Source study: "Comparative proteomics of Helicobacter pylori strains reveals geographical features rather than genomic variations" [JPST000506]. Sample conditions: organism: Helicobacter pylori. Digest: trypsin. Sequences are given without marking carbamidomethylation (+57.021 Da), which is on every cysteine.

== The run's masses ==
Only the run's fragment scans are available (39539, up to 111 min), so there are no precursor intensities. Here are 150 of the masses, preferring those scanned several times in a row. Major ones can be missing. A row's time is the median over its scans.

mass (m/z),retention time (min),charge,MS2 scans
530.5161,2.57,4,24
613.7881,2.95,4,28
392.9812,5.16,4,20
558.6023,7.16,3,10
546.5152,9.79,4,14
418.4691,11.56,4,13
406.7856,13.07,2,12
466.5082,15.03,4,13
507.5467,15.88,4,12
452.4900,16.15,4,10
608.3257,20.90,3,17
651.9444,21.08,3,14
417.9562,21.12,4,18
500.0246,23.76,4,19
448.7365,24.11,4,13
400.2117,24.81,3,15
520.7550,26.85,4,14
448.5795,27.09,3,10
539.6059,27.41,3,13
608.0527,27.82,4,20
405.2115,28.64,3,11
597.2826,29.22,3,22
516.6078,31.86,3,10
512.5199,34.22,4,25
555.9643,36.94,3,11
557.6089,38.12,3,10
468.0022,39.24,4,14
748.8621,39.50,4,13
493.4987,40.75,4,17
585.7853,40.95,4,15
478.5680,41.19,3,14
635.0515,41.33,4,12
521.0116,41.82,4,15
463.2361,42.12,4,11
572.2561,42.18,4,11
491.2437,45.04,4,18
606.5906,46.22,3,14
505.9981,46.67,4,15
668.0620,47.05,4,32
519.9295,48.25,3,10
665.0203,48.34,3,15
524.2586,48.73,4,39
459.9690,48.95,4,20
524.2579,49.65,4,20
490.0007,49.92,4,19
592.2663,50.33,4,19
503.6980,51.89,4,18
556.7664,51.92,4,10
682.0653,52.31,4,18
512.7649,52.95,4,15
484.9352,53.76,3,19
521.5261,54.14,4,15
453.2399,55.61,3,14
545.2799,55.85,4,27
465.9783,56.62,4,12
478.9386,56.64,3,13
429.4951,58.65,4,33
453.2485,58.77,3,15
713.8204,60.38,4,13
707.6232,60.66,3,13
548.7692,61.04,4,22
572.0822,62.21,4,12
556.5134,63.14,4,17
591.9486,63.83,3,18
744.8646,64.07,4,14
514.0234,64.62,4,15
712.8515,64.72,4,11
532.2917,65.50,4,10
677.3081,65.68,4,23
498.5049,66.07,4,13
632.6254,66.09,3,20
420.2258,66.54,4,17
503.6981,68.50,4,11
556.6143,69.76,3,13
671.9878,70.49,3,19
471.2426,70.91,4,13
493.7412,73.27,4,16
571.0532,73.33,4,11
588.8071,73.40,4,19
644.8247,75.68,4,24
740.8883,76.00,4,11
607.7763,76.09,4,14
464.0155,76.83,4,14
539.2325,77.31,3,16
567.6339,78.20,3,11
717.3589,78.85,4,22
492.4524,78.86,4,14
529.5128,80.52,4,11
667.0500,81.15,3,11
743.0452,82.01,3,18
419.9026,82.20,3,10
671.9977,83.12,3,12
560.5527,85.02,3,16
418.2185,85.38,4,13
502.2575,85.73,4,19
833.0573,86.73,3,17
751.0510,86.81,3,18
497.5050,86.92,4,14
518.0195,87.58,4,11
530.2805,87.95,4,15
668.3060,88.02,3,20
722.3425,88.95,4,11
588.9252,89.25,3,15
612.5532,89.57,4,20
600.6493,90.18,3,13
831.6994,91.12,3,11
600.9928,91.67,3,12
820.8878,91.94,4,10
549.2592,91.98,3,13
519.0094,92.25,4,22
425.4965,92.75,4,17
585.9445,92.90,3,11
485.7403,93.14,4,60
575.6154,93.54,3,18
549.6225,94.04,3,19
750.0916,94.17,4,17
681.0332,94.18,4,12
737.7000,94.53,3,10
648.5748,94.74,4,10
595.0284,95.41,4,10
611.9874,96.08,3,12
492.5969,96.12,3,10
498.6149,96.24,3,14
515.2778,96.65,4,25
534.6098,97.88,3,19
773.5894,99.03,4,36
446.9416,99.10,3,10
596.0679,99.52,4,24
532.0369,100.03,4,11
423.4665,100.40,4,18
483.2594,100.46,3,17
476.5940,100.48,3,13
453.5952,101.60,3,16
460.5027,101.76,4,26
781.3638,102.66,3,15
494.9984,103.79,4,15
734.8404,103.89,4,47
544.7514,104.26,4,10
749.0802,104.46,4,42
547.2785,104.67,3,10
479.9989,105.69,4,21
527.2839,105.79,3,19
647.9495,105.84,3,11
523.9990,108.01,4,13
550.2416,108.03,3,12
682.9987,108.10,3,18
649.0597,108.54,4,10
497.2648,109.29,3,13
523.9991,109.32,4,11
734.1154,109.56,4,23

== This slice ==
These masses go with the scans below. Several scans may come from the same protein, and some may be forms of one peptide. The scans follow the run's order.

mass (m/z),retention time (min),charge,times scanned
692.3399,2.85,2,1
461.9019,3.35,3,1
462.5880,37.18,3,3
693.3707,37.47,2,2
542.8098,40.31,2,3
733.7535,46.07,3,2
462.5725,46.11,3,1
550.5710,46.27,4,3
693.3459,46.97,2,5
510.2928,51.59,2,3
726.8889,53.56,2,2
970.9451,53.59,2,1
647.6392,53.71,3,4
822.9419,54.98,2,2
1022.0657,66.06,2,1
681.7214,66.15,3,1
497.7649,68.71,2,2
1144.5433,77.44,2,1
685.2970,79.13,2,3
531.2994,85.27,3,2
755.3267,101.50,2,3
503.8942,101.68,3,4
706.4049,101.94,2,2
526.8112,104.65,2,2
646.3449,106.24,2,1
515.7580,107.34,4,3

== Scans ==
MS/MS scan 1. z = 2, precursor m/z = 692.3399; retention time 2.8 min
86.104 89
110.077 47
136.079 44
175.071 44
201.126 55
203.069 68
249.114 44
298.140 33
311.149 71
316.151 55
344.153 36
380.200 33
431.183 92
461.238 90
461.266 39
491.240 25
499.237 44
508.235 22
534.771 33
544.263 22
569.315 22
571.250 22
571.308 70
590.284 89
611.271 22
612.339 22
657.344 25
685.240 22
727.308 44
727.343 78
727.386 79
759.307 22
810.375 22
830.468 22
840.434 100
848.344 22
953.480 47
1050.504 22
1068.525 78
Proposed peptides:
* SDLDLLHEQASR 99%
Assigned peaks:
86.104 89 ?
110.077 47 ?
136.079 44 ?
175.071 44 a2
201.126 55 ?
203.069 68 b2
249.114 44 ?
298.140 33 b3-H2O
311.149 71 ?
316.151 55 b3
344.153 36 ?
380.200 33 ?
431.183 92 b4
461.238 90 y4
461.266 39 ?
491.240 25 ?
499.237 44 ?
508.235 22 ?
534.771 33 y9++
544.263 22 b5
569.315 22 ?
571.250 22 ?
571.308 70 ?
590.284 89 y5
611.271 22 ?
612.339 22 ?
657.344 25 b6
685.240 22 ?
727.308 44 ?
727.343 78 y6
727.386 79 ?
759.307 22 ?
810.375 22 ?
830.468 22 ?
840.434 100 y7
848.344 22 ?
953.480 47 y8
1050.504 22 y9-H2O
1068.525 78 y9

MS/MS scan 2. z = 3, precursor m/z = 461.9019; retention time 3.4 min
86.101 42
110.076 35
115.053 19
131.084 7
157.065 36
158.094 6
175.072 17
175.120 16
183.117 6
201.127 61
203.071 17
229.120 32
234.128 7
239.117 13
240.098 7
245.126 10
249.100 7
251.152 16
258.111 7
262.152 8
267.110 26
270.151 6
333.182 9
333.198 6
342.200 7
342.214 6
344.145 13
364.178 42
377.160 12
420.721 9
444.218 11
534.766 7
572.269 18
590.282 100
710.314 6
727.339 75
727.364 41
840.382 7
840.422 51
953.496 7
Same neutral mass as scan 1, in a different charge state. The peaks in common include that scan's b2, y5, y6, y7, y8 and y9++.
Proposed peptides:
* SDLDLLHEQASR 99%
Assigned peaks:
86.101 42 ?
110.076 35 ?
115.053 19 ?
131.084 7 ?
157.065 36 ?
158.094 6 y1-NH3
175.072 17 a2
175.120 16 y1
183.117 6 ?
201.127 61 ?
203.071 17 b2
229.120 32 int(DL)
234.128 7 ?
239.117 13 ?
240.098 7 ?
245.126 10 y2-NH3
249.100 7 int(HE-H2O)
251.152 16 int(LH)
258.111 7 ?
262.152 8 y2
267.110 26 int(HE)
270.151 6 ?
333.182 9 y3
333.198 6 ?
342.200 7 int(LDL)
342.214 6 ?
344.145 13 int(DLD)
364.178 42 y6++
377.160 12 ?
420.721 9 y7++
444.218 11 y4-NH3
534.766 7 y9++
572.269 18 y5-H2O
590.282 100 y5
710.314 6 y6-NH3
727.339 75 y6
727.364 41 ?
840.382 7 ?
840.422 51 y7
953.496 7 y8

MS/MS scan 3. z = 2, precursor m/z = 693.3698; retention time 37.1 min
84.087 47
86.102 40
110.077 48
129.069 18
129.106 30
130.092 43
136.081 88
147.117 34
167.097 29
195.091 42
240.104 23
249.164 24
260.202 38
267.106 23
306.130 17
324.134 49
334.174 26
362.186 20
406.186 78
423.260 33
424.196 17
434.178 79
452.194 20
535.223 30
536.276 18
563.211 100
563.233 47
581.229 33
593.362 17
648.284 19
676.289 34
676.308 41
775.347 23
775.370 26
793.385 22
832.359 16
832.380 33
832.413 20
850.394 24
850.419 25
Proposed peptides:
* EQGHELVGIYLK 99%
Assigned peaks:
84.087 47 ?
86.102 40 ?
110.077 48 ?
129.069 18 ?
129.106 30 ?
130.092 43 ?
136.081 88 ?
147.117 34 y1
167.097 29 ?
195.091 42 ?
240.104 23 b2-H2O
249.164 24 ?
260.202 38 y2
267.106 23 ?
306.130 17 ?
324.134 49 int(GHE)
334.174 26 int(GIY)
362.186 20 ?
406.186 78 ?
423.260 33 y3
424.196 17 a4
434.178 79 b4-H2O
452.194 20 b4
535.223 30 ?
536.276 18 ?
563.211 100 b5-H2O
563.233 47 ?
581.229 33 b5
593.362 17 y5
648.284 19 ?
676.289 34 ?
676.308 41 b6-H2O
775.347 23 ?
775.370 26 b7-H2O
793.385 22 b7
832.359 16 ?
832.380 33 b8-H2O
832.413 20 ?
850.394 24 b8
850.419 25 ?

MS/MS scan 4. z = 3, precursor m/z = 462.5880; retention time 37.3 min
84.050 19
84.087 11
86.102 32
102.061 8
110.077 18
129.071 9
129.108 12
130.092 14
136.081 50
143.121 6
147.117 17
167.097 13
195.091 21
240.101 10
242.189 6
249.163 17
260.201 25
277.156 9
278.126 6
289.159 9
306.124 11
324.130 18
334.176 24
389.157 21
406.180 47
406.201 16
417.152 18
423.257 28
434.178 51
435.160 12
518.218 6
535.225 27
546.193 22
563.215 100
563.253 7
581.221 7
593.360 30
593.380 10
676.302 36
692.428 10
The same neutral mass as scan 3, at another charge and at about the same time. Shared peaks include that scan's b5, y1, y2, y3 and y5.
Proposed peptides:
* EQGHELVGIYLK 99%
Assigned peaks:
84.050 19 ?
84.087 11 ?
86.102 32 ?
102.061 8 ?
110.077 18 ?
129.071 9 ?
129.108 12 ?
130.092 14 ?
136.081 50 ?
143.121 6 ?
147.117 17 y1
167.097 13 ?
195.091 21 ?
240.101 10 b2-H2O
242.189 6 y2-H2O
249.163 17 int(IY-CO)
260.201 25 y2
277.156 9 int(IY)
278.126 6 ?
289.159 9 ?
306.124 11 ?
324.130 18 int(GHE)
334.176 24 int(GIY)
389.157 21 ?
406.180 47 ?
406.201 16 ?
417.152 18 ?
423.257 28 y3
434.178 51 b4-H2O
435.160 12 b4-NH3
518.218 6 ?
535.225 27 ?
546.193 22 ?
563.215 100 b5-H2O
563.253 7 ?
581.221 7 b5
593.360 30 y5
593.380 10 ?
676.302 36 b6-H2O
692.428 10 y6

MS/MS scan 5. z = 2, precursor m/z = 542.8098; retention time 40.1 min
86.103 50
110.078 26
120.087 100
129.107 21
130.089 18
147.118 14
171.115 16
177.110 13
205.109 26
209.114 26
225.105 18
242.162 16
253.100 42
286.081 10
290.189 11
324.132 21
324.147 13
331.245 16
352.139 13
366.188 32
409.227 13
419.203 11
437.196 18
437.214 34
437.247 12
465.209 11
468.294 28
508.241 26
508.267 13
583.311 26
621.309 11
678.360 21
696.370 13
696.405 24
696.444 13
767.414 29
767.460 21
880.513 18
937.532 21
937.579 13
Proposed peptides:
* FGLALDHALK 99%
Assigned peaks:
86.103 50 ?
110.078 26 ?
120.087 100 ?
129.107 21 ?
130.089 18 y1-NH3
147.118 14 y1
171.115 16 ?
177.110 13 ?
205.109 26 ?
209.114 26 ?
225.105 18 ?
242.162 16 ?
253.100 42 ?
286.081 10 ?
290.189 11 a3
324.132 21 int(DHA)
324.147 13 ?
331.245 16 y3
352.139 13 ?
366.188 32 ?
409.227 13 ?
419.203 11 ?
437.196 18 ?
437.214 34 int(ALDH)
437.247 12 ?
465.209 11 ?
468.294 28 y4
508.241 26 ?
508.267 13 ?
583.311 26 y5
621.309 11 ?
678.360 21 ?
696.370 13 ?
696.405 24 y6
696.444 13 ?
767.414 29 ?
767.460 21 y7
880.513 18 y8
937.532 21 y9
937.579 13 ?

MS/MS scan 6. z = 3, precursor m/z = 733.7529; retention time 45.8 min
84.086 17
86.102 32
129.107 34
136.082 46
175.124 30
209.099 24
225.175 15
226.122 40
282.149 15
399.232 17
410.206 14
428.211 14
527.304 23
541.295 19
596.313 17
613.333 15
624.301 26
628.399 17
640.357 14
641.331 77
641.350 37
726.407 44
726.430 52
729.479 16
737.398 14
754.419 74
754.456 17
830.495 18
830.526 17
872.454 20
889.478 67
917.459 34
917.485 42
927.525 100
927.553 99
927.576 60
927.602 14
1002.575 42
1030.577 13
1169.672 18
Proposed peptides:
* RIEAGNIYINKPTTGAIVLR 99%
Assigned peaks:
84.086 17 ?
86.102 32 ?
129.107 34 ?
136.082 46 ?
175.124 30 y1
209.099 24 ?
225.175 15 ?
226.122 40 ?
282.149 15 ?
399.232 17 b3
410.206 14 ?
428.211 14 int(PTTGA)
527.304 23 b5
541.295 19 int(PTTGAI)
596.313 17 ?
613.333 15 a6
624.301 26 b6-NH3
628.399 17 y6
640.357 14 ?
641.331 77 b6
641.350 37 ?
726.407 44 ?
726.430 52 a7
729.479 16 y7
737.398 14 b7-NH3
754.419 74 b7
754.456 17 ?
830.495 18 y8
830.526 17 ?
872.454 20 ?
889.478 67 a8
917.459 34 ?
917.485 42 b8
927.525 100 ?
927.553 99 y9
927.576 60 ?
927.602 14 ?
1002.575 42 a9
1030.577 13 b9
1169.672 18 y11

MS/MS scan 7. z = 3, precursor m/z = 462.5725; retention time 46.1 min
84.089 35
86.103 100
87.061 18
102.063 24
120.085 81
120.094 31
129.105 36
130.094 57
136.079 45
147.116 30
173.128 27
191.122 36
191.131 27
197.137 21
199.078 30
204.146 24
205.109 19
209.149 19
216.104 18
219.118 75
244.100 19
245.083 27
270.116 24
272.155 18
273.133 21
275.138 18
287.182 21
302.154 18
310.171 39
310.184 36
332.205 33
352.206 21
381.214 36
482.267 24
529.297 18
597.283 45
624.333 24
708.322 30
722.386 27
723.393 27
Proposed peptides:
* FAILTGGEDTAYK 99%
Assigned peaks:
84.089 35 ?
86.103 100 ?
87.061 18 ?
102.063 24 ?
120.085 81 a1
120.094 31 ?
129.105 36 y1-H2O
130.094 57 ?
136.079 45 imm Y
147.116 30 y1
173.128 27 ?
191.122 36 a2
191.131 27 ?
197.137 21 ?
199.078 30 ?
204.146 24 ?
205.109 19 ?
209.149 19 ?
216.104 18 int(TGG)
219.118 75 b2
244.100 19 int(GGE)
245.083 27 ?
270.116 24 ?
272.155 18 ?
273.133 21 ?
275.138 18 ?
287.182 21 ?
302.154 18 ?
310.171 39 y2
310.184 36 ?
332.205 33 b3
352.206 21 ?
381.214 36 y3
482.267 24 y4
529.297 18 ?
597.283 45 y5
624.333 24 ?
708.322 30 y6-H2O
722.386 27 ?
723.393 27 ?

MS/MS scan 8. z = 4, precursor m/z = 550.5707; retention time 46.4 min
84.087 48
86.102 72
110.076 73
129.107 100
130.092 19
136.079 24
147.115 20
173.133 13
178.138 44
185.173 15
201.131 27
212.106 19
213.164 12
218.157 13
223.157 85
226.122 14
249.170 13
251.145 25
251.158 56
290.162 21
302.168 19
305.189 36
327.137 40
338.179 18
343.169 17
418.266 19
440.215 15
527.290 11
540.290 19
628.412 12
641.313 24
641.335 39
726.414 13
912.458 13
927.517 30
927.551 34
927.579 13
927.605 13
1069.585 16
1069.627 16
Same neutral mass as scan 6, at another charge. The peaks in common include that scan's b6, y6 and y9.
Proposed peptides:
* RIEAGNIYINKPTTGAIVLR 60%
* anything else 40%
Assigned peaks:
84.087 48 ?
86.102 72 ?
110.076 73 ?
129.107 100 ?
130.092 19 ?
136.079 24 imm Y
147.115 20 ?
173.133 13 ?
178.138 44 ?
185.173 15 ?
201.131 27 ?
212.106 19 ?
213.164 12 ?
218.157 13 ?
223.157 85 ?
226.122 14 ?
249.170 13 ?
251.145 25 ?
251.158 56 ?
290.162 21 ?
302.168 19 ?
305.189 36 ?
327.137 40 ?
338.179 18 ?
343.169 17 ?
418.266 19 ?
440.215 15 ?
527.290 11 b5
540.290 19 ?
628.412 12 y6
641.313 24 ?
641.335 39 b6
726.414 13 ?
912.458 13 ?
927.517 30 ?
927.551 34 y9
927.579 13 ?
927.605 13 ?
1069.585 16 ?
1069.627 16 ?

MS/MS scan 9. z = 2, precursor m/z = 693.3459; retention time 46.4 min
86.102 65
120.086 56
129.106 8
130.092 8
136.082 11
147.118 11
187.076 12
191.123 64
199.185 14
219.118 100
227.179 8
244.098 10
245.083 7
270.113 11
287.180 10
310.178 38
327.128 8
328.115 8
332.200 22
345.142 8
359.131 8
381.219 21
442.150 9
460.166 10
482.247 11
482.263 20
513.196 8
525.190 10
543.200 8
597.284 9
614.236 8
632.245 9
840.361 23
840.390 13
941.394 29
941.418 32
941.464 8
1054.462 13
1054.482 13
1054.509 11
Same neutral mass as scan 7, in a different charge state and at about the same time. The peaks in common include scan 7's b2, b3, y1, y2, y3, y4 and y5.
Proposed peptides:
* FAILTGGEDTAYK 99%
Assigned peaks:
86.102 65 ?
120.086 56 ?
129.106 8 y1-H2O
130.092 8 y1-NH3
136.082 11 ?
147.118 11 y1
187.076 12 int(GE)
191.123 64 a2
199.185 14 int(IL-CO)
219.118 100 b2
227.179 8 int(IL)
244.098 10 int(GGE)
245.083 7 int(ED)
270.113 11 ?
287.180 10 ?
310.178 38 y2
327.128 8 ?
328.115 8 ?
332.200 22 b3
345.142 8 int(TGGE)
359.131 8 ?
381.219 21 y3
442.150 9 ?
460.166 10 ?
482.247 11 ?
482.263 20 y4
513.196 8 ?
525.190 10 ?
543.200 8 ?
597.284 9 y5
614.236 8 ?
632.245 9 ?
840.361 23 y8
840.390 13 ?
941.394 29 ?
941.418 32 y9
941.464 8 ?
1054.462 13 ?
1054.482 13 ?
1054.509 11 y10

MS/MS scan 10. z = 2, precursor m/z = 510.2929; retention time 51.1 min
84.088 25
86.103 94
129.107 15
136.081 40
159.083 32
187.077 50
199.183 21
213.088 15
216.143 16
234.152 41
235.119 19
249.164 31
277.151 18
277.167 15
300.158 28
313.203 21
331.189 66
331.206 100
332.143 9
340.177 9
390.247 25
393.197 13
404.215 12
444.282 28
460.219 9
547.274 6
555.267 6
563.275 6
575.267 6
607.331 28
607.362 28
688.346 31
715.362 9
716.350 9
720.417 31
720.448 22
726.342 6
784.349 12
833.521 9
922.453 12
Proposed peptides:
* DALIYLPSK 99%
Assigned peaks:
84.088 25 ?
86.103 94 ?
129.107 15 ?
136.081 40 ?
159.083 32 a2
187.077 50 b2
199.183 21 ?
213.088 15 ?
216.143 16 y2-H2O
234.152 41 y2
235.119 19 ?
249.164 31 ?
277.151 18 ?
277.167 15 ?
300.158 28 b3
313.203 21 ?
331.189 66 y3
331.206 100 ?
332.143 9 ?
340.177 9 ?
390.247 25 int(LIY)
393.197 13 ?
404.215 12 ?
444.282 28 y4
460.219 9 ?
547.274 6 ?
555.267 6 ?
563.275 6 ?
575.267 6 ?
607.331 28 y5
607.362 28 ?
688.346 31 ?
715.362 9 ?
716.350 9 ?
720.417 31 y6
720.448 22 ?
726.342 6 ?
784.349 12 ?
833.521 9 y7
922.453 12 ?

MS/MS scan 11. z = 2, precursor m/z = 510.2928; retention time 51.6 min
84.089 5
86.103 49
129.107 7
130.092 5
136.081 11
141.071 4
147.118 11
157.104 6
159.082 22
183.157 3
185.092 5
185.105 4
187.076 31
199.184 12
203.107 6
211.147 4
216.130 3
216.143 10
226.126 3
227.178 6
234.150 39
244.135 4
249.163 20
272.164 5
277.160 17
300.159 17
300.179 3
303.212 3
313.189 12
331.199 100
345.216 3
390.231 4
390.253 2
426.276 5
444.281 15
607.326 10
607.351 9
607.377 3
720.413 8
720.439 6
Same precursor as scan 10. Shared peaks include that scan's b2, b3, y2 and y4.
Proposed peptides:
* DALIYLPSK 99%
Assigned peaks:
84.089 5 ?
86.103 49 ?
129.107 7 y1-H2O
130.092 5 y1-NH3
136.081 11 ?
141.071 4 ?
147.118 11 y1
157.104 6 ?
159.082 22 a2
183.157 3 ?
185.092 5 int(PS)
185.105 4 ?
187.076 31 b2
199.184 12 int(LI-CO)
203.107 6 ?
211.147 4 int(LP)
216.130 3 y2-H2O
216.143 10 ?
226.126 3 ?
227.178 6 int(LI)
234.150 39 y2
244.135 4 ?
249.163 20 int(IY-CO)
272.164 5 a3
277.160 17 int(IY)
300.159 17 b3
300.179 3 ?
303.212 3 ?
313.189 12 y3-H2O
331.199 100 y3
345.216 3 ?
390.231 4 ?
390.253 2 ?
426.276 5 y4-H2O
444.281 15 y4
607.326 10 ?
607.351 9 y5
607.377 3 ?
720.413 8 ?
720.439 6 y6

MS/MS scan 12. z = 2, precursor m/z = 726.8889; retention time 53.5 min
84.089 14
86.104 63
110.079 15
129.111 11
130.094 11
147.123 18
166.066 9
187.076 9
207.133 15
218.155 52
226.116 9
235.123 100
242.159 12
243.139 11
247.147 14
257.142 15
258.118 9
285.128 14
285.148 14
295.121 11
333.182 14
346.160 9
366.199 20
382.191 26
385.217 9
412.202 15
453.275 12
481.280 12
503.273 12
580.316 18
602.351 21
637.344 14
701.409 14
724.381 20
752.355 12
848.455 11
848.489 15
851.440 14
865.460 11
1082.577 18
Proposed peptides:
* GALEPHFVVGIDAK 99%
Assigned peaks:
84.089 14 ?
86.104 63 ?
110.079 15 ?
129.111 11 ?
130.094 11 ?
147.123 18 ?
166.066 9 ?
187.076 9 ?
207.133 15 ?
218.155 52 y2
226.116 9 ?
235.123 100 ?
242.159 12 b3
243.139 11 ?
247.147 14 ?
257.142 15 ?
258.118 9 ?
285.128 14 ?
285.148 14 ?
295.121 11 ?
333.182 14 y3
346.160 9 ?
366.199 20 ?
382.191 26 int(PHF)
385.217 9 ?
412.202 15 ?
453.275 12 ?
481.280 12 ?
503.273 12 y5
580.316 18 int(PHFVV)
602.351 21 y6
637.344 14 int(PHFVVG)
701.409 14 y7
724.381 20 a7
752.355 12 b7
848.455 11 ?
848.489 15 y8
851.440 14 b8
865.460 11 ?
1082.577 18 y10

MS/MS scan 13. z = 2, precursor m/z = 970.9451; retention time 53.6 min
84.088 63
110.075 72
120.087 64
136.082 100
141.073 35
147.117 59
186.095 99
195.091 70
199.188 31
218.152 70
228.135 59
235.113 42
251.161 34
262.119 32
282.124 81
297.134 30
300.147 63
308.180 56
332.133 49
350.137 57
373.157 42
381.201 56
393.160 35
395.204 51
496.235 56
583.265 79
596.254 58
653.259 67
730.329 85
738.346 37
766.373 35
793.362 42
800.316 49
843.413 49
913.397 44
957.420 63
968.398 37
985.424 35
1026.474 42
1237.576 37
Proposed peptides:
* ANFGGEQSGHIIFSDYAK 99%
Assigned peaks:
84.088 63 ?
110.075 72 ?
120.087 64 ?
136.082 100 ?
141.073 35 ?
147.117 59 y1
186.095 99 ?
195.091 70 ?
199.188 31 ?
218.152 70 y2
228.135 59 ?
235.113 42 ?
251.161 34 ?
262.119 32 int(FGG)
282.124 81 ?
297.134 30 ?
300.147 63 ?
308.180 56 ?
332.133 49 ?
350.137 57 ?
373.157 42 b4-NH3
381.201 56 y3
393.160 35 ?
395.204 51 int(SGHI)
496.235 56 y4
583.265 79 y5
596.254 58 ?
653.259 67 ?
730.329 85 y6
738.346 37 ?
766.373 35 ?
793.362 42 ?
800.316 49 ?
843.413 49 y7
913.397 44 ?
957.420 63 ?
968.398 37 b10-NH3
985.424 35 b10
1026.474 42 ?
1237.576 37 y11

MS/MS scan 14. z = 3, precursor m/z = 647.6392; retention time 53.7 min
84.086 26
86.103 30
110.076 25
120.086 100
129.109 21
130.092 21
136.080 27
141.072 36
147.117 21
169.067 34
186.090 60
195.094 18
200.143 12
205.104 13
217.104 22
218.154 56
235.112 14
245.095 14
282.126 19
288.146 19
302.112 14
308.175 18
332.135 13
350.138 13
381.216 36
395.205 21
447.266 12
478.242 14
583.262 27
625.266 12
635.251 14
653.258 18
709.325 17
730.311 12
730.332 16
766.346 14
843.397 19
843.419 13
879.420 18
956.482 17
The same neutral mass as scan 13, at another charge and at about the same time. Shared peaks include scan 13's y1, y2, y5, y6 and y7.
Proposed peptides:
* ANFGGEQSGHIIFSDYAK 90%
Assigned peaks:
84.086 26 ?
86.103 30 ?
110.076 25 ?
120.086 100 ?
129.109 21 ?
130.092 21 ?
136.080 27 ?
141.072 36 ?
147.117 21 y1
169.067 34 b2-NH3
186.090 60 b2
195.094 18 ?
200.143 12 y2-H2O
205.104 13 ?
217.104 22 ?
218.154 56 y2
235.112 14 ?
245.095 14 ?
282.126 19 ?
288.146 19 ?
302.112 14 ?
308.175 18 int(GHI)
332.135 13 ?
350.138 13 int(FSD)
381.216 36 y3
395.205 21 int(SGHI)
447.266 12 ?
478.242 14 y4-H2O
583.262 27 y5
625.266 12 ?
635.251 14 ?
653.258 18 ?
709.325 17 ?
730.311 12 ?
730.332 16 y6
766.346 14 ?
843.397 19 ?
843.419 13 y7
879.420 18 ?
956.482 17 y8

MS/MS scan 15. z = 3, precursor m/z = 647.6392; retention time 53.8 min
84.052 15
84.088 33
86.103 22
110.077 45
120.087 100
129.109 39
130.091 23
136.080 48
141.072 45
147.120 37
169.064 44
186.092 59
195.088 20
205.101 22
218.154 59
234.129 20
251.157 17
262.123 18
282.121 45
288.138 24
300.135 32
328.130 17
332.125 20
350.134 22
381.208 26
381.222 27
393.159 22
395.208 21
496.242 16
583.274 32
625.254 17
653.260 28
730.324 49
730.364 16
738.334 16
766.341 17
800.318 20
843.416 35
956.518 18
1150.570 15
The same precursor as scan 14 and at about the same time. Recurring here: scan 14's b2, y2, y3, y5, y6 and y7.
Proposed peptides:
* ANFGGEQSGHIIFSDYAK 99%
Assigned peaks:
84.052 15 ?
84.088 33 ?
86.103 22 ?
110.077 45 ?
120.087 100 ?
129.109 39 ?
130.091 23 y1-NH3
136.080 48 ?
141.072 45 ?
147.120 37 ?
169.064 44 b2-NH3
186.092 59 b2
195.088 20 ?
205.101 22 ?
218.154 59 y2
234.129 20 ?
251.157 17 ?
262.123 18 int(FGG)
282.121 45 int(SGH)
288.138 24 ?
300.135 32 ?
328.130 17 ?
332.125 20 int(FSD-H2O)
350.134 22 int(FSD)
381.208 26 y3
381.222 27 ?
393.159 22 ?
395.208 21 int(SGHI)
496.242 16 y4
583.274 32 y5
625.254 17 ?
653.260 28 ?
730.324 49 y6
730.364 16 ?
738.334 16 ?
766.341 17 ?
800.318 20 ?
843.416 35 y7
956.518 18 y8
1150.570 15 y10

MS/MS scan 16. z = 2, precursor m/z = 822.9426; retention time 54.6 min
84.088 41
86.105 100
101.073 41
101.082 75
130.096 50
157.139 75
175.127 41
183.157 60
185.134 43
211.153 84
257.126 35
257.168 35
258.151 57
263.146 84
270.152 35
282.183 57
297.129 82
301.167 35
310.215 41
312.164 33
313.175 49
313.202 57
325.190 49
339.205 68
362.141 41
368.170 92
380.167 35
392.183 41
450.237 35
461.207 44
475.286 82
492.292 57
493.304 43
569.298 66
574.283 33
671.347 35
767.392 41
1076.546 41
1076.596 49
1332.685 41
Proposed peptides:
* ALQANAPIVYESLQK 90%
Assigned peaks:
84.088 41 ?
86.105 100 ?
101.073 41 imm Q
101.082 75 ?
130.096 50 ?
157.139 75 a2
175.127 41 ?
183.157 60 ?
185.134 43 b2
211.153 84 ?
257.126 35 int(ANA)
257.168 35 ?
258.151 57 y2-NH3
263.146 84 ?
270.152 35 ?
282.183 57 int(API)
297.129 82 ?
301.167 35 ?
310.215 41 int(PIV)
312.164 33 ?
313.175 49 b3
313.202 57 ?
325.190 49 ?
339.205 68 ?
362.141 41 ?
368.170 92 ?
380.167 35 ?
392.183 41 int(VYE)
450.237 35 ?
461.207 44 ?
475.286 82 y4
492.292 57 ?
493.304 43 ?
569.298 66 b6
574.283 33 ?
671.347 35 ?
767.392 41 y6
1076.546 41 ?
1076.596 49 y9
1332.685 41 y12

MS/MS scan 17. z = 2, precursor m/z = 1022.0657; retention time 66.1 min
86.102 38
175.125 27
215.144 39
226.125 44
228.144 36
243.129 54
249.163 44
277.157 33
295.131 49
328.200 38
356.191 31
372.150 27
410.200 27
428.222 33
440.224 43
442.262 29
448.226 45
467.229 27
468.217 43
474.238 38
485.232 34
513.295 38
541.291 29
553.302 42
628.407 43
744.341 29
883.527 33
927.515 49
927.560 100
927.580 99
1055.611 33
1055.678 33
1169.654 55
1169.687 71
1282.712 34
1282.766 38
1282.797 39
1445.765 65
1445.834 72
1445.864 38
Relative to scan 6, this peptide measures about 156.12 Da lighter. Shared peaks include scan 6's y1, y6, y9 and y11.
Proposed peptides:
* IEAGNIYINKPTTGAIVLR 99%
Assigned peaks:
86.102 38 ?
175.125 27 y1
215.144 39 a2
226.125 44 ?
228.144 36 ?
243.129 54 b2
249.163 44 ?
277.157 33 ?
295.131 49 ?
328.200 38 ?
356.191 31 int(AGNI)
372.150 27 int(EAGN)
410.200 27 ?
428.222 33 ?
440.224 43 ?
442.262 29 ?
448.226 45 ?
467.229 27 b5-H2O
468.217 43 b5-NH3
474.238 38 ?
485.232 34 b5
513.295 38 ?
541.291 29 int(PTTGAI)
553.302 42 ?
628.407 43 y6
744.341 29 b7-NH3
883.527 33 ?
927.515 49 ?
927.560 100 y9
927.580 99 ?
1055.611 33 ?
1055.678 33 y10
1169.654 55 ?
1169.687 71 y11
1282.712 34 ?
1282.766 38 ?
1282.797 39 y12
1445.765 65 ?
1445.834 72 y13
1445.864 38 ?

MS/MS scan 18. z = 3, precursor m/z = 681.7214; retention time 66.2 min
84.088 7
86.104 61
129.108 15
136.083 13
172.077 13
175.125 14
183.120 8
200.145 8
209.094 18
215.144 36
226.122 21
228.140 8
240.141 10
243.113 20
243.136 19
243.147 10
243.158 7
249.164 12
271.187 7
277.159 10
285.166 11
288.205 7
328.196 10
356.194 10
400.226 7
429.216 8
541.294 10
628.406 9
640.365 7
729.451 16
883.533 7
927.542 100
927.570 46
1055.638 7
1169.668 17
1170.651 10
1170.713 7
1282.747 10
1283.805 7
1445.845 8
The same neutral mass as scan 17, at another charge and at about the same time. Shared peaks include that scan's b2, y1, y6, y9, y11 and y13.
Proposed peptides:
* IEAGNIYINKPTTGAIVLR 99%
Assigned peaks:
84.088 7 ?
86.104 61 ?
129.108 15 ?
136.083 13 ?
172.077 13 ?
175.125 14 y1
183.120 8 ?
200.145 8 ?
209.094 18 ?
215.144 36 a2
226.122 21 ?
228.140 8 ?
240.141 10 ?
243.113 20 ?
243.136 19 b2
243.147 10 ?
243.158 7 ?
249.164 12 ?
271.187 7 y2-NH3
277.159 10 ?
285.166 11 ?
288.205 7 y2
328.196 10 ?
356.194 10 int(AGNI)
400.226 7 ?
429.216 8 ?
541.294 10 int(PTTGAI)
628.406 9 y6
640.365 7 ?
729.451 16 y7
883.533 7 ?
927.542 100 ?
927.570 46 y9
1055.638 7 y10
1169.668 17 y11
1170.651 10 ?
1170.713 7 ?
1282.747 10 y12
1283.805 7 ?
1445.845 8 y13

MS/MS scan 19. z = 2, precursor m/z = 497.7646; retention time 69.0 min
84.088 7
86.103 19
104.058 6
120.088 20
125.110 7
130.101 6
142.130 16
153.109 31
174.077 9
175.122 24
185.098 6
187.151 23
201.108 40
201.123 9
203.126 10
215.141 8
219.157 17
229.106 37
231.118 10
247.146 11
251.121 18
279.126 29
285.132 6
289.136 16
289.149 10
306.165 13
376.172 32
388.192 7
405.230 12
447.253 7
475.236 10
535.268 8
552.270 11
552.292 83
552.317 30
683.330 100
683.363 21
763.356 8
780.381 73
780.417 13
Proposed peptides:
* LTPMFVMR 99%
Assigned peaks:
84.088 7 ?
86.103 19 ?
104.058 6 ?
120.088 20 ?
125.110 7 ?
130.101 6 ?
142.130 16 ?
153.109 31 ?
174.077 9 ?
175.122 24 y1
185.098 6 ?
187.151 23 a2
201.108 40 int(PM-CO)
201.123 9 ?
203.126 10 int(VM-CO)
215.141 8 b2
219.157 17 ?
229.106 37 int(PM)
231.118 10 int(VM)
247.146 11 int(FV)
251.121 18 ?
279.126 29 ?
285.132 6 ?
289.136 16 y2-NH3
289.149 10 ?
306.165 13 y2
376.172 32 int(PMF)
388.192 7 y3-NH3
405.230 12 y3
447.253 7 ?
475.236 10 int(PMFV)
535.268 8 y4-NH3
552.270 11 ?
552.292 83 y4
552.317 30 ?
683.330 100 y5
683.363 21 ?
763.356 8 y6-NH3
780.381 73 y6
780.417 13 ?

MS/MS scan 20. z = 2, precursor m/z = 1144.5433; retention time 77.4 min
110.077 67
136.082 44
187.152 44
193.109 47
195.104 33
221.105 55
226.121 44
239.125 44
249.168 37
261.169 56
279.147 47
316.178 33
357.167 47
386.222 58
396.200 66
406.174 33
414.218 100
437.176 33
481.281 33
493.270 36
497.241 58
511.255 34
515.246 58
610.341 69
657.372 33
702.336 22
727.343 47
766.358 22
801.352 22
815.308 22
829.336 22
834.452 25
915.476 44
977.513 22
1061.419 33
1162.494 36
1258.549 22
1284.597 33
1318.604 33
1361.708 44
Proposed peptides: unidentified

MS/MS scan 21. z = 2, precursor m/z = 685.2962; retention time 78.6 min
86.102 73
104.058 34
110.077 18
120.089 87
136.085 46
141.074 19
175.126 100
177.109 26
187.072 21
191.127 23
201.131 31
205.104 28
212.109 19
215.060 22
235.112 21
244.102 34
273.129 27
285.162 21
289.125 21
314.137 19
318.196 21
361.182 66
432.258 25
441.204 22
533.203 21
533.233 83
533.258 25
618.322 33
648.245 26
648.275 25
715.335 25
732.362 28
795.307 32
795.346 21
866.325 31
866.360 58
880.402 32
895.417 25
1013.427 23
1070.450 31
Proposed peptides:
* ADLGFAFDGDADR 99%
Assigned peaks:
86.102 73 ?
104.058 34 ?
110.077 18 ?
120.089 87 ?
136.085 46 ?
141.074 19 ?
175.126 100 ?
177.109 26 ?
187.072 21 b2
191.127 23 ?
201.131 31 ?
205.104 28 ?
212.109 19 ?
215.060 22 ?
235.112 21 ?
244.102 34 ?
273.129 27 ?
285.162 21 ?
289.125 21 ?
314.137 19 ?
318.196 21 ?
361.182 66 y3
432.258 25 ?
441.204 22 ?
533.203 21 ?
533.233 83 y5
533.258 25 ?
618.322 33 ?
648.245 26 y6
648.275 25 ?
715.335 25 ?
732.362 28 ?
795.307 32 ?
795.346 21 y7
866.325 31 ?
866.360 58 y8
880.402 32 ?
895.417 25 ?
1013.427 23 y9
1070.450 31 y10
Likely interfering peptide: ACEM(+15.99)QNGGGCFNLGAMQYNGEGVTR [z=4] - y4 (432.258) | y6 (618.322) | y7 (732.362) | y8 (895.417)

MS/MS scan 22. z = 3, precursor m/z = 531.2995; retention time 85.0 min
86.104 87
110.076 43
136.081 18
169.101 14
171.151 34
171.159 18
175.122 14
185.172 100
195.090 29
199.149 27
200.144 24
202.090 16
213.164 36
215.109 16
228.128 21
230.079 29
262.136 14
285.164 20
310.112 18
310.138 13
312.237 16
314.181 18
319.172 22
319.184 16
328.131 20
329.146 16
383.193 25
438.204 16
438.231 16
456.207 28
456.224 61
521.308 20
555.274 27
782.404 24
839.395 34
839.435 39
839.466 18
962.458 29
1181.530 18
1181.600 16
Proposed peptides:
* LVVVDNLGNIVHGDK 99%
Assigned peaks:
86.104 87 ?
110.076 43 ?
136.081 18 ?
169.101 14 ?
171.151 34 ?
171.159 18 ?
175.122 14 ?
185.172 100 a2
195.090 29 ?
199.149 27 ?
200.144 24 ?
202.090 16 ?
213.164 36 b2
215.109 16 ?
228.128 21 ?
230.079 29 ?
262.136 14 y2
285.164 20 ?
310.112 18 int(HGD)
310.138 13 ?
312.237 16 b3
314.181 18 ?
319.172 22 y3
319.184 16 ?
328.131 20 ?
329.146 16 int(VDN)
383.193 25 y7-NH3++
438.204 16 y4-H2O
438.231 16 ?
456.207 28 ?
456.224 61 y4
521.308 20 ?
555.274 27 y5
782.404 24 y7
839.395 34 ?
839.435 39 y8
839.466 18 ?
962.458 29 ?
1181.530 18 ?
1181.600 16 y11

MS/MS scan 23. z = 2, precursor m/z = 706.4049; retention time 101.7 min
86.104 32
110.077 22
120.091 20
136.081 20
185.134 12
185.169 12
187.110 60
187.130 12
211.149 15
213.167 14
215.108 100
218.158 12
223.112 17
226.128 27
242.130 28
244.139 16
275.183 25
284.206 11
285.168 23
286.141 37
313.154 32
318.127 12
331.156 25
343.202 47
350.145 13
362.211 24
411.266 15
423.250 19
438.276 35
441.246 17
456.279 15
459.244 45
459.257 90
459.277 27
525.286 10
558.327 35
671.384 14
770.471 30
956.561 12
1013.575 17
Proposed peptides:
* DVAIGSVVLVPSGAK 99%
Assigned peaks:
86.104 32 ?
110.077 22 ?
120.091 20 ?
136.081 20 ?
185.134 12 ?
185.169 12 ?
187.110 60 a2
187.130 12 ?
211.149 15 ?
213.167 14 ?
215.108 100 b2
218.158 12 y2
223.112 17 ?
226.128 27 ?
242.130 28 ?
244.139 16 ?
275.183 25 ?
284.206 11 ?
285.168 23 ?
286.141 37 b3
313.154 32 int(PSGA)
318.127 12 ?
331.156 25 ?
343.202 47 int(GSVV)
350.145 13 ?
362.211 24 y4
411.266 15 ?
423.250 19 ?
438.276 35 ?
441.246 17 y5-H2O
456.279 15 ?
459.244 45 ?
459.257 90 y5
459.277 27 ?
525.286 10 b6-H2O
558.327 35 y6
671.384 14 y7
770.471 30 y8
956.561 12 y10
1013.575 17 y11

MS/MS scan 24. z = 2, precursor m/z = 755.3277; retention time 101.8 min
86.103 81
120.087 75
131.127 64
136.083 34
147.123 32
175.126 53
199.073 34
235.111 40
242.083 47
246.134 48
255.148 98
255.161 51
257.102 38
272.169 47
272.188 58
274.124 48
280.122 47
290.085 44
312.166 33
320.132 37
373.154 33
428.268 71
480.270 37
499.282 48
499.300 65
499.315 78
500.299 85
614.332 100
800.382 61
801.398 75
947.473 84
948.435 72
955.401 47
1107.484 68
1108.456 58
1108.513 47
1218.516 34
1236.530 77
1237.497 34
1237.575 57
Proposed peptides:
* LCECFWDAGVPR 99%
Assigned peaks:
86.103 81 ?
120.087 75 ?
131.127 64 ?
136.083 34 ?
147.123 32 ?
175.126 53 y1
199.073 34 ?
235.111 40 ?
242.083 47 ?
246.134 48 a2
255.148 98 y2-NH3
255.161 51 ?
257.102 38 ?
272.169 47 y2
272.188 58 ?
274.124 48 b2
280.122 47 ?
290.085 44 ?
312.166 33 ?
320.132 37 ?
373.154 33 int(WDA)
428.268 71 y4
480.270 37 ?
499.282 48 ?
499.300 65 y5
499.315 78 ?
500.299 85 ?
614.332 100 y6
800.382 61 y7
801.398 75 ?
947.473 84 y8
948.435 72 ?
955.401 47 ?
1107.484 68 y9
1108.456 58 ?
1108.513 47 ?
1218.516 34 y10-H2O
1236.530 77 y10
1237.497 34 ?
1237.575 57 ?

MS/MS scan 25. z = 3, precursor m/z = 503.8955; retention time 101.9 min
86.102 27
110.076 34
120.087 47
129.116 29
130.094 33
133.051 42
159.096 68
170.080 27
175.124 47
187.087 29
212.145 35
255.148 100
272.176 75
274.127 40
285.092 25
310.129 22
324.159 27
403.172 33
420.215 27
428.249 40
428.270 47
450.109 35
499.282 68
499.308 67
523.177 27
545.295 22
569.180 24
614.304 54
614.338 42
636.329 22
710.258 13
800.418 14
Same neutral mass as scan 24, in a different charge state and at about the same time. Shared peaks include that scan's b2, y1, y2, y4, y5 and y6.
Proposed peptides:
* LCECFWDAGVPR 99%
Assigned peaks:
86.102 27 ?
110.076 34 ?
120.087 47 ?
129.116 29 imm R
130.094 33 ?
133.051 42 ?
159.096 68 imm W
170.080 27 ?
175.124 47 y1
187.087 29 ?
212.145 35 ?
255.148 100 y2-NH3
272.176 75 y2
274.127 40 b2
285.092 25 ?
310.129 22 ?
324.159 27 ?
403.172 33 b3
420.215 27 ?
428.249 40 ?
428.270 47 y4
450.109 35 ?
499.282 68 ?
499.308 67 y5
523.177 27 ?
545.295 22 ?
569.180 24 ?
614.304 54 ?
614.338 42 y6
636.329 22 ?
710.258 13 ?
800.418 14 y7

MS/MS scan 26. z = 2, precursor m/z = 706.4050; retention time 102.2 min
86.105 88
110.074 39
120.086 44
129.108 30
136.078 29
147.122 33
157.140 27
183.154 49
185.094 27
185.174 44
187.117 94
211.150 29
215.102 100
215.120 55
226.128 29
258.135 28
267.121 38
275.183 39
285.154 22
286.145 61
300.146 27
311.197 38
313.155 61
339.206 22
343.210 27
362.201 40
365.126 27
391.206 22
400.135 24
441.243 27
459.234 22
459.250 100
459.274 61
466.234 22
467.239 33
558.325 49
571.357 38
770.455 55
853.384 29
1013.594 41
The same precursor as scan 23. Recurring here: scan 23's b2, b3, y4, y5, y6, y8 and y11.
Proposed peptides:
* DVAIGSVVLVPSGAK 99%
Assigned peaks:
86.105 88 ?
110.074 39 ?
120.086 44 ?
129.108 30 ?
136.078 29 ?
147.122 33 ?
157.140 27 ?
183.154 49 ?
185.094 27 ?
185.174 44 ?
187.117 94 ?
211.150 29 ?
215.102 100 b2
215.120 55 ?
226.128 29 ?
258.135 28 a3
267.121 38 ?
275.183 39 ?
285.154 22 ?
286.145 61 b3
300.146 27 ?
311.197 38 ?
313.155 61 int(PSGA)
339.206 22 ?
343.210 27 ?
362.201 40 y4
365.126 27 ?
391.206 22 ?
400.135 24 ?
441.243 27 y5-H2O
459.234 22 ?
459.250 100 y5
459.274 61 ?
466.234 22 ?
467.239 33 ?
558.325 49 y6
571.357 38 ?
770.455 55 y8
853.384 29 ?
1013.594 41 y11

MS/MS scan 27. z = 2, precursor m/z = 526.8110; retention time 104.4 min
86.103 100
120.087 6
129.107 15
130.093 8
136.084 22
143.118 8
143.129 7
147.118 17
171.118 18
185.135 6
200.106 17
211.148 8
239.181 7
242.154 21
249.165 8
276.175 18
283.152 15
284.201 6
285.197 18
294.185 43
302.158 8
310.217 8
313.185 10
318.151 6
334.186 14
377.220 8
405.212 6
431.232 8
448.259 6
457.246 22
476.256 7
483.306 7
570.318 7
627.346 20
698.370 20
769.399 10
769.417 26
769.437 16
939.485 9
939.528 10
Proposed peptides:
* LGIAAGLYFK 99%
Assigned peaks:
86.103 100 ?
120.087 6 ?
129.107 15 ?
130.093 8 ?
136.084 22 ?
143.118 8 a2
143.129 7 ?
147.118 17 y1
171.118 18 b2
185.135 6 ?
200.106 17 int(AAG)
211.148 8 ?
239.181 7 ?
242.154 21 int(GIA)
249.165 8 ?
276.175 18 y2-H2O
283.152 15 ?
284.201 6 b3
285.197 18 ?
294.185 43 y2
302.158 8 ?
310.217 8 ?
313.185 10 int(GIAA)
318.151 6 ?
334.186 14 ?
377.220 8 ?
405.212 6 int(AGLY)
431.232 8 ?
448.259 6 ?
457.246 22 y3
476.256 7 ?
483.306 7 b6
570.318 7 y4
627.346 20 y5
698.370 20 y6
769.399 10 ?
769.417 26 y7
769.437 16 ?
939.485 9 ?
939.528 10 y9

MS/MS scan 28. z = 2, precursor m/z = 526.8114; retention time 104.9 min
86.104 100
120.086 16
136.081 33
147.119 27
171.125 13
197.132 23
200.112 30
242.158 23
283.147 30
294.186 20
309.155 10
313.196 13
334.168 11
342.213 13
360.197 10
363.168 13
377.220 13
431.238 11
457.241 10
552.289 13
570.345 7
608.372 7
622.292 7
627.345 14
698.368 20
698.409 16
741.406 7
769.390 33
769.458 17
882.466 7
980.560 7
Same precursor as scan 27. The peaks in common include scan 27's y2, y3, y5 and y6.
Proposed peptides:
* LGIAAGLYFK 90%
Assigned peaks:
86.104 100 ?
120.086 16 ?
136.081 33 ?
147.119 27 ?
171.125 13 ?
197.132 23 ?
200.112 30 ?
242.158 23 ?
283.147 30 ?
294.186 20 y2
309.155 10 ?
313.196 13 ?
334.168 11 ?
342.213 13 ?
360.197 10 ?
363.168 13 ?
377.220 13 ?
431.238 11 ?
457.241 10 y3
552.289 13 ?
570.345 7 y4
608.372 7 ?
622.292 7 ?
627.345 14 y5
698.368 20 y6
698.409 16 ?
741.406 7 b8-H2O
769.390 33 y7
769.458 17 ?
882.466 7 ?
980.560 7 ?

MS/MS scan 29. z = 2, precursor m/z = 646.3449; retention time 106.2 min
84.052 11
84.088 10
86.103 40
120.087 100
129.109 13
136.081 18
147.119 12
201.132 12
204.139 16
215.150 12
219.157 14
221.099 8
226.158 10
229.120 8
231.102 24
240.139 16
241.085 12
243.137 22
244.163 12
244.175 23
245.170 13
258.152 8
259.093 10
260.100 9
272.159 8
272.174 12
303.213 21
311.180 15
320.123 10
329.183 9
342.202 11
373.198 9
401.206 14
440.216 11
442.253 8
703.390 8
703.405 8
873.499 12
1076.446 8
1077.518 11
Proposed peptides:
* GDFVGISALEVGK 90%
Assigned peaks:
84.052 11 ?
84.088 10 ?
86.103 40 ?
120.087 100 ?
129.109 13 ?
136.081 18 ?
147.119 12 y1
201.132 12 ?
204.139 16 y2
215.150 12 ?
219.157 14 ?
221.099 8 ?
226.158 10 ?
229.120 8 ?
231.102 24 ?
240.139 16 ?
241.085 12 ?
243.137 22 ?
244.163 12 ?
244.175 23 ?
245.170 13 ?
258.152 8 ?
259.093 10 ?
260.100 9 ?
272.159 8 ?
272.174 12 ?
303.213 21 y3
311.180 15 ?
320.123 10 b3
329.183 9 ?
342.202 11 ?
373.198 9 ?
401.206 14 ?
440.216 11 ?
442.253 8 ?
703.390 8 ?
703.405 8 y7
873.499 12 y9
1076.446 8 ?
1077.518 11 ?

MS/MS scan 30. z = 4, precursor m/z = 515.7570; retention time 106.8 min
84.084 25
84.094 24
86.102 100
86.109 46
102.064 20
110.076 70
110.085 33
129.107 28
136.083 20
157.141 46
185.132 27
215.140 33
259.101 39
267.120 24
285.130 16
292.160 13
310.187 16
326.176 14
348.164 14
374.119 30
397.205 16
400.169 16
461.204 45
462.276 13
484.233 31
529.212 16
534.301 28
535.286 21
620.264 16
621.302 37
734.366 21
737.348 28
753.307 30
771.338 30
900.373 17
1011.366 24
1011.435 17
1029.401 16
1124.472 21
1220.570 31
Proposed peptides:
* AIEEIFHDEELLHSSYK 98%
Assigned peaks:
84.084 25 imm K-NH3
84.094 24 ?
86.102 100 ?
86.109 46 ?
102.064 20 ?
110.076 70 ?
110.085 33 ?
129.107 28 ?
136.083 20 ?
157.141 46 ?
185.132 27 b2
215.140 33 ?
259.101 39 ?
267.120 24 ?
285.130 16 ?
292.160 13 y2-H2O
310.187 16 y2
326.176 14 y8+++
348.164 14 ?
374.119 30 ?
397.205 16 y3
400.169 16 ?
461.204 45 ?
462.276 13 ?
484.233 31 y4
529.212 16 ?
534.301 28 ?
535.286 21 ?
620.264 16 ?
621.302 37 y5
734.366 21 y6
737.348 28 ?
753.307 30 ?
771.338 30 ?
900.373 17 ?
1011.366 24 ?
1011.435 17 ?
1029.401 16 ?
1124.472 21 ?
1220.570 31 y10

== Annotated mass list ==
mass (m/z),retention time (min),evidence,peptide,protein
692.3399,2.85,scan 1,SDLDLLHEQASR,L-glutamate gamma-semialdehyde dehydrogenase (A0A6F8ESG6)
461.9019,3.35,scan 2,SDLDLLHEQASR,L-glutamate gamma-semialdehyde dehydrogenase (A0A6F8ESG6)
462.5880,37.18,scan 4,EQGHELVGIYLK,mnmA
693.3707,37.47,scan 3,EQGHELVGIYLK,mnmA
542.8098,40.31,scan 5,FGLALDHALK,mnmA
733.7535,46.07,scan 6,RIEAGNIYINKPTTGAIVLR,L-glutamate gamma-semialdehyde dehydrogenase (A0A6F8ESG6)
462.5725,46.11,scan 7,FAILTGGEDTAYK,L-glutamate gamma-semialdehyde dehydrogenase (A0A6F8ESG6)
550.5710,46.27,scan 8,RIEAGNIYINKPTTGAIVLR (uncertain),"L-glutamate gamma-semialdehyde dehydrogenase (A0A6F8ESG6), if the peptide is right"
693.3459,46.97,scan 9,FAILTGGEDTAYK,L-glutamate gamma-semialdehyde dehydrogenase (A0A6F8ESG6)
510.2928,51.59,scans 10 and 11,DALIYLPSK,L-glutamate gamma-semialdehyde dehydrogenase (A0A6F8ESG6)
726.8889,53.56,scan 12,GALEPHFVVGIDAK,mnmA
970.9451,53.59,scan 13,ANFGGEQSGHIIFSDYAK,glmM
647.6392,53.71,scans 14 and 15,ANFGGEQSGHIIFSDYAK,glmM
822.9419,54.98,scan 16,ALQANAPIVYESLQK,L-glutamate gamma-semialdehyde dehydrogenase (A0A6F8ESG6)
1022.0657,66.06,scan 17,IEAGNIYINKPTTGAIVLR,L-glutamate gamma-semialdehyde dehydrogenase (A0A6F8ESG6)
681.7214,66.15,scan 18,IEAGNIYINKPTTGAIVLR,L-glutamate gamma-semialdehyde dehydrogenase (A0A6F8ESG6)
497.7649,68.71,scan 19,LTPMFVMR,glmM
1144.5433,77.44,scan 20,unknown,-
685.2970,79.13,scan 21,ADLGFAFDGDADR,glmM
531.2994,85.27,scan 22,LVVVDNLGNIVHGDK,glmM
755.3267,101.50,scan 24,LCECFWDAGVPR,L-glutamate gamma-semialdehyde dehydrogenase (A0A6F8ESG6)
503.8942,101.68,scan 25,LCECFWDAGVPR,L-glutamate gamma-semialdehyde dehydrogenase (A0A6F8ESG6)
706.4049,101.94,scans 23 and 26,DVAIGSVVLVPSGAK,Copper-transporting ATPase (A0A6F8ES72)
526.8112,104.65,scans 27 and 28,LGIAAGLYFK,glmM
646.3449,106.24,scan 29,GDFVGISALEVGK,L-glutamate gamma-semialdehyde dehydrogenase (A0A6F8ESG6)
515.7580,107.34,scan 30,AIEEIFHDEELLHSSYK,glmM

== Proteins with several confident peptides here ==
- Scans 1, 2, 6, 7, 9, 10, 11, 16, 17, 18, 24, 25 and 29: 8 peptides of L-glutamate gamma-semialdehyde dehydrogenase (A0A6F8ESG6). These scans cover residues 584-596, 679-699, 715-727, 917-936, 1089-1103 and 1119-1130 of its 1185 residues. Scan 8 may belong here too.
- Scans 3, 4, 5 and 12: 3 peptides of tRNA-specific 2-thiouridylase MnmA (mnmA, Q9ZJQ0). These scans cover residues 22-33, 98-107 and 242-255 of its 342 residues.
- Scans 13, 14, 15, 19, 21, 22, 27, 28 and 30: 6 peptides of Phosphoglucosamine mutase (glmM, P25177). These scans cover residues 17-34, 125-141, 235-262 and 322-339 of its 445 residues.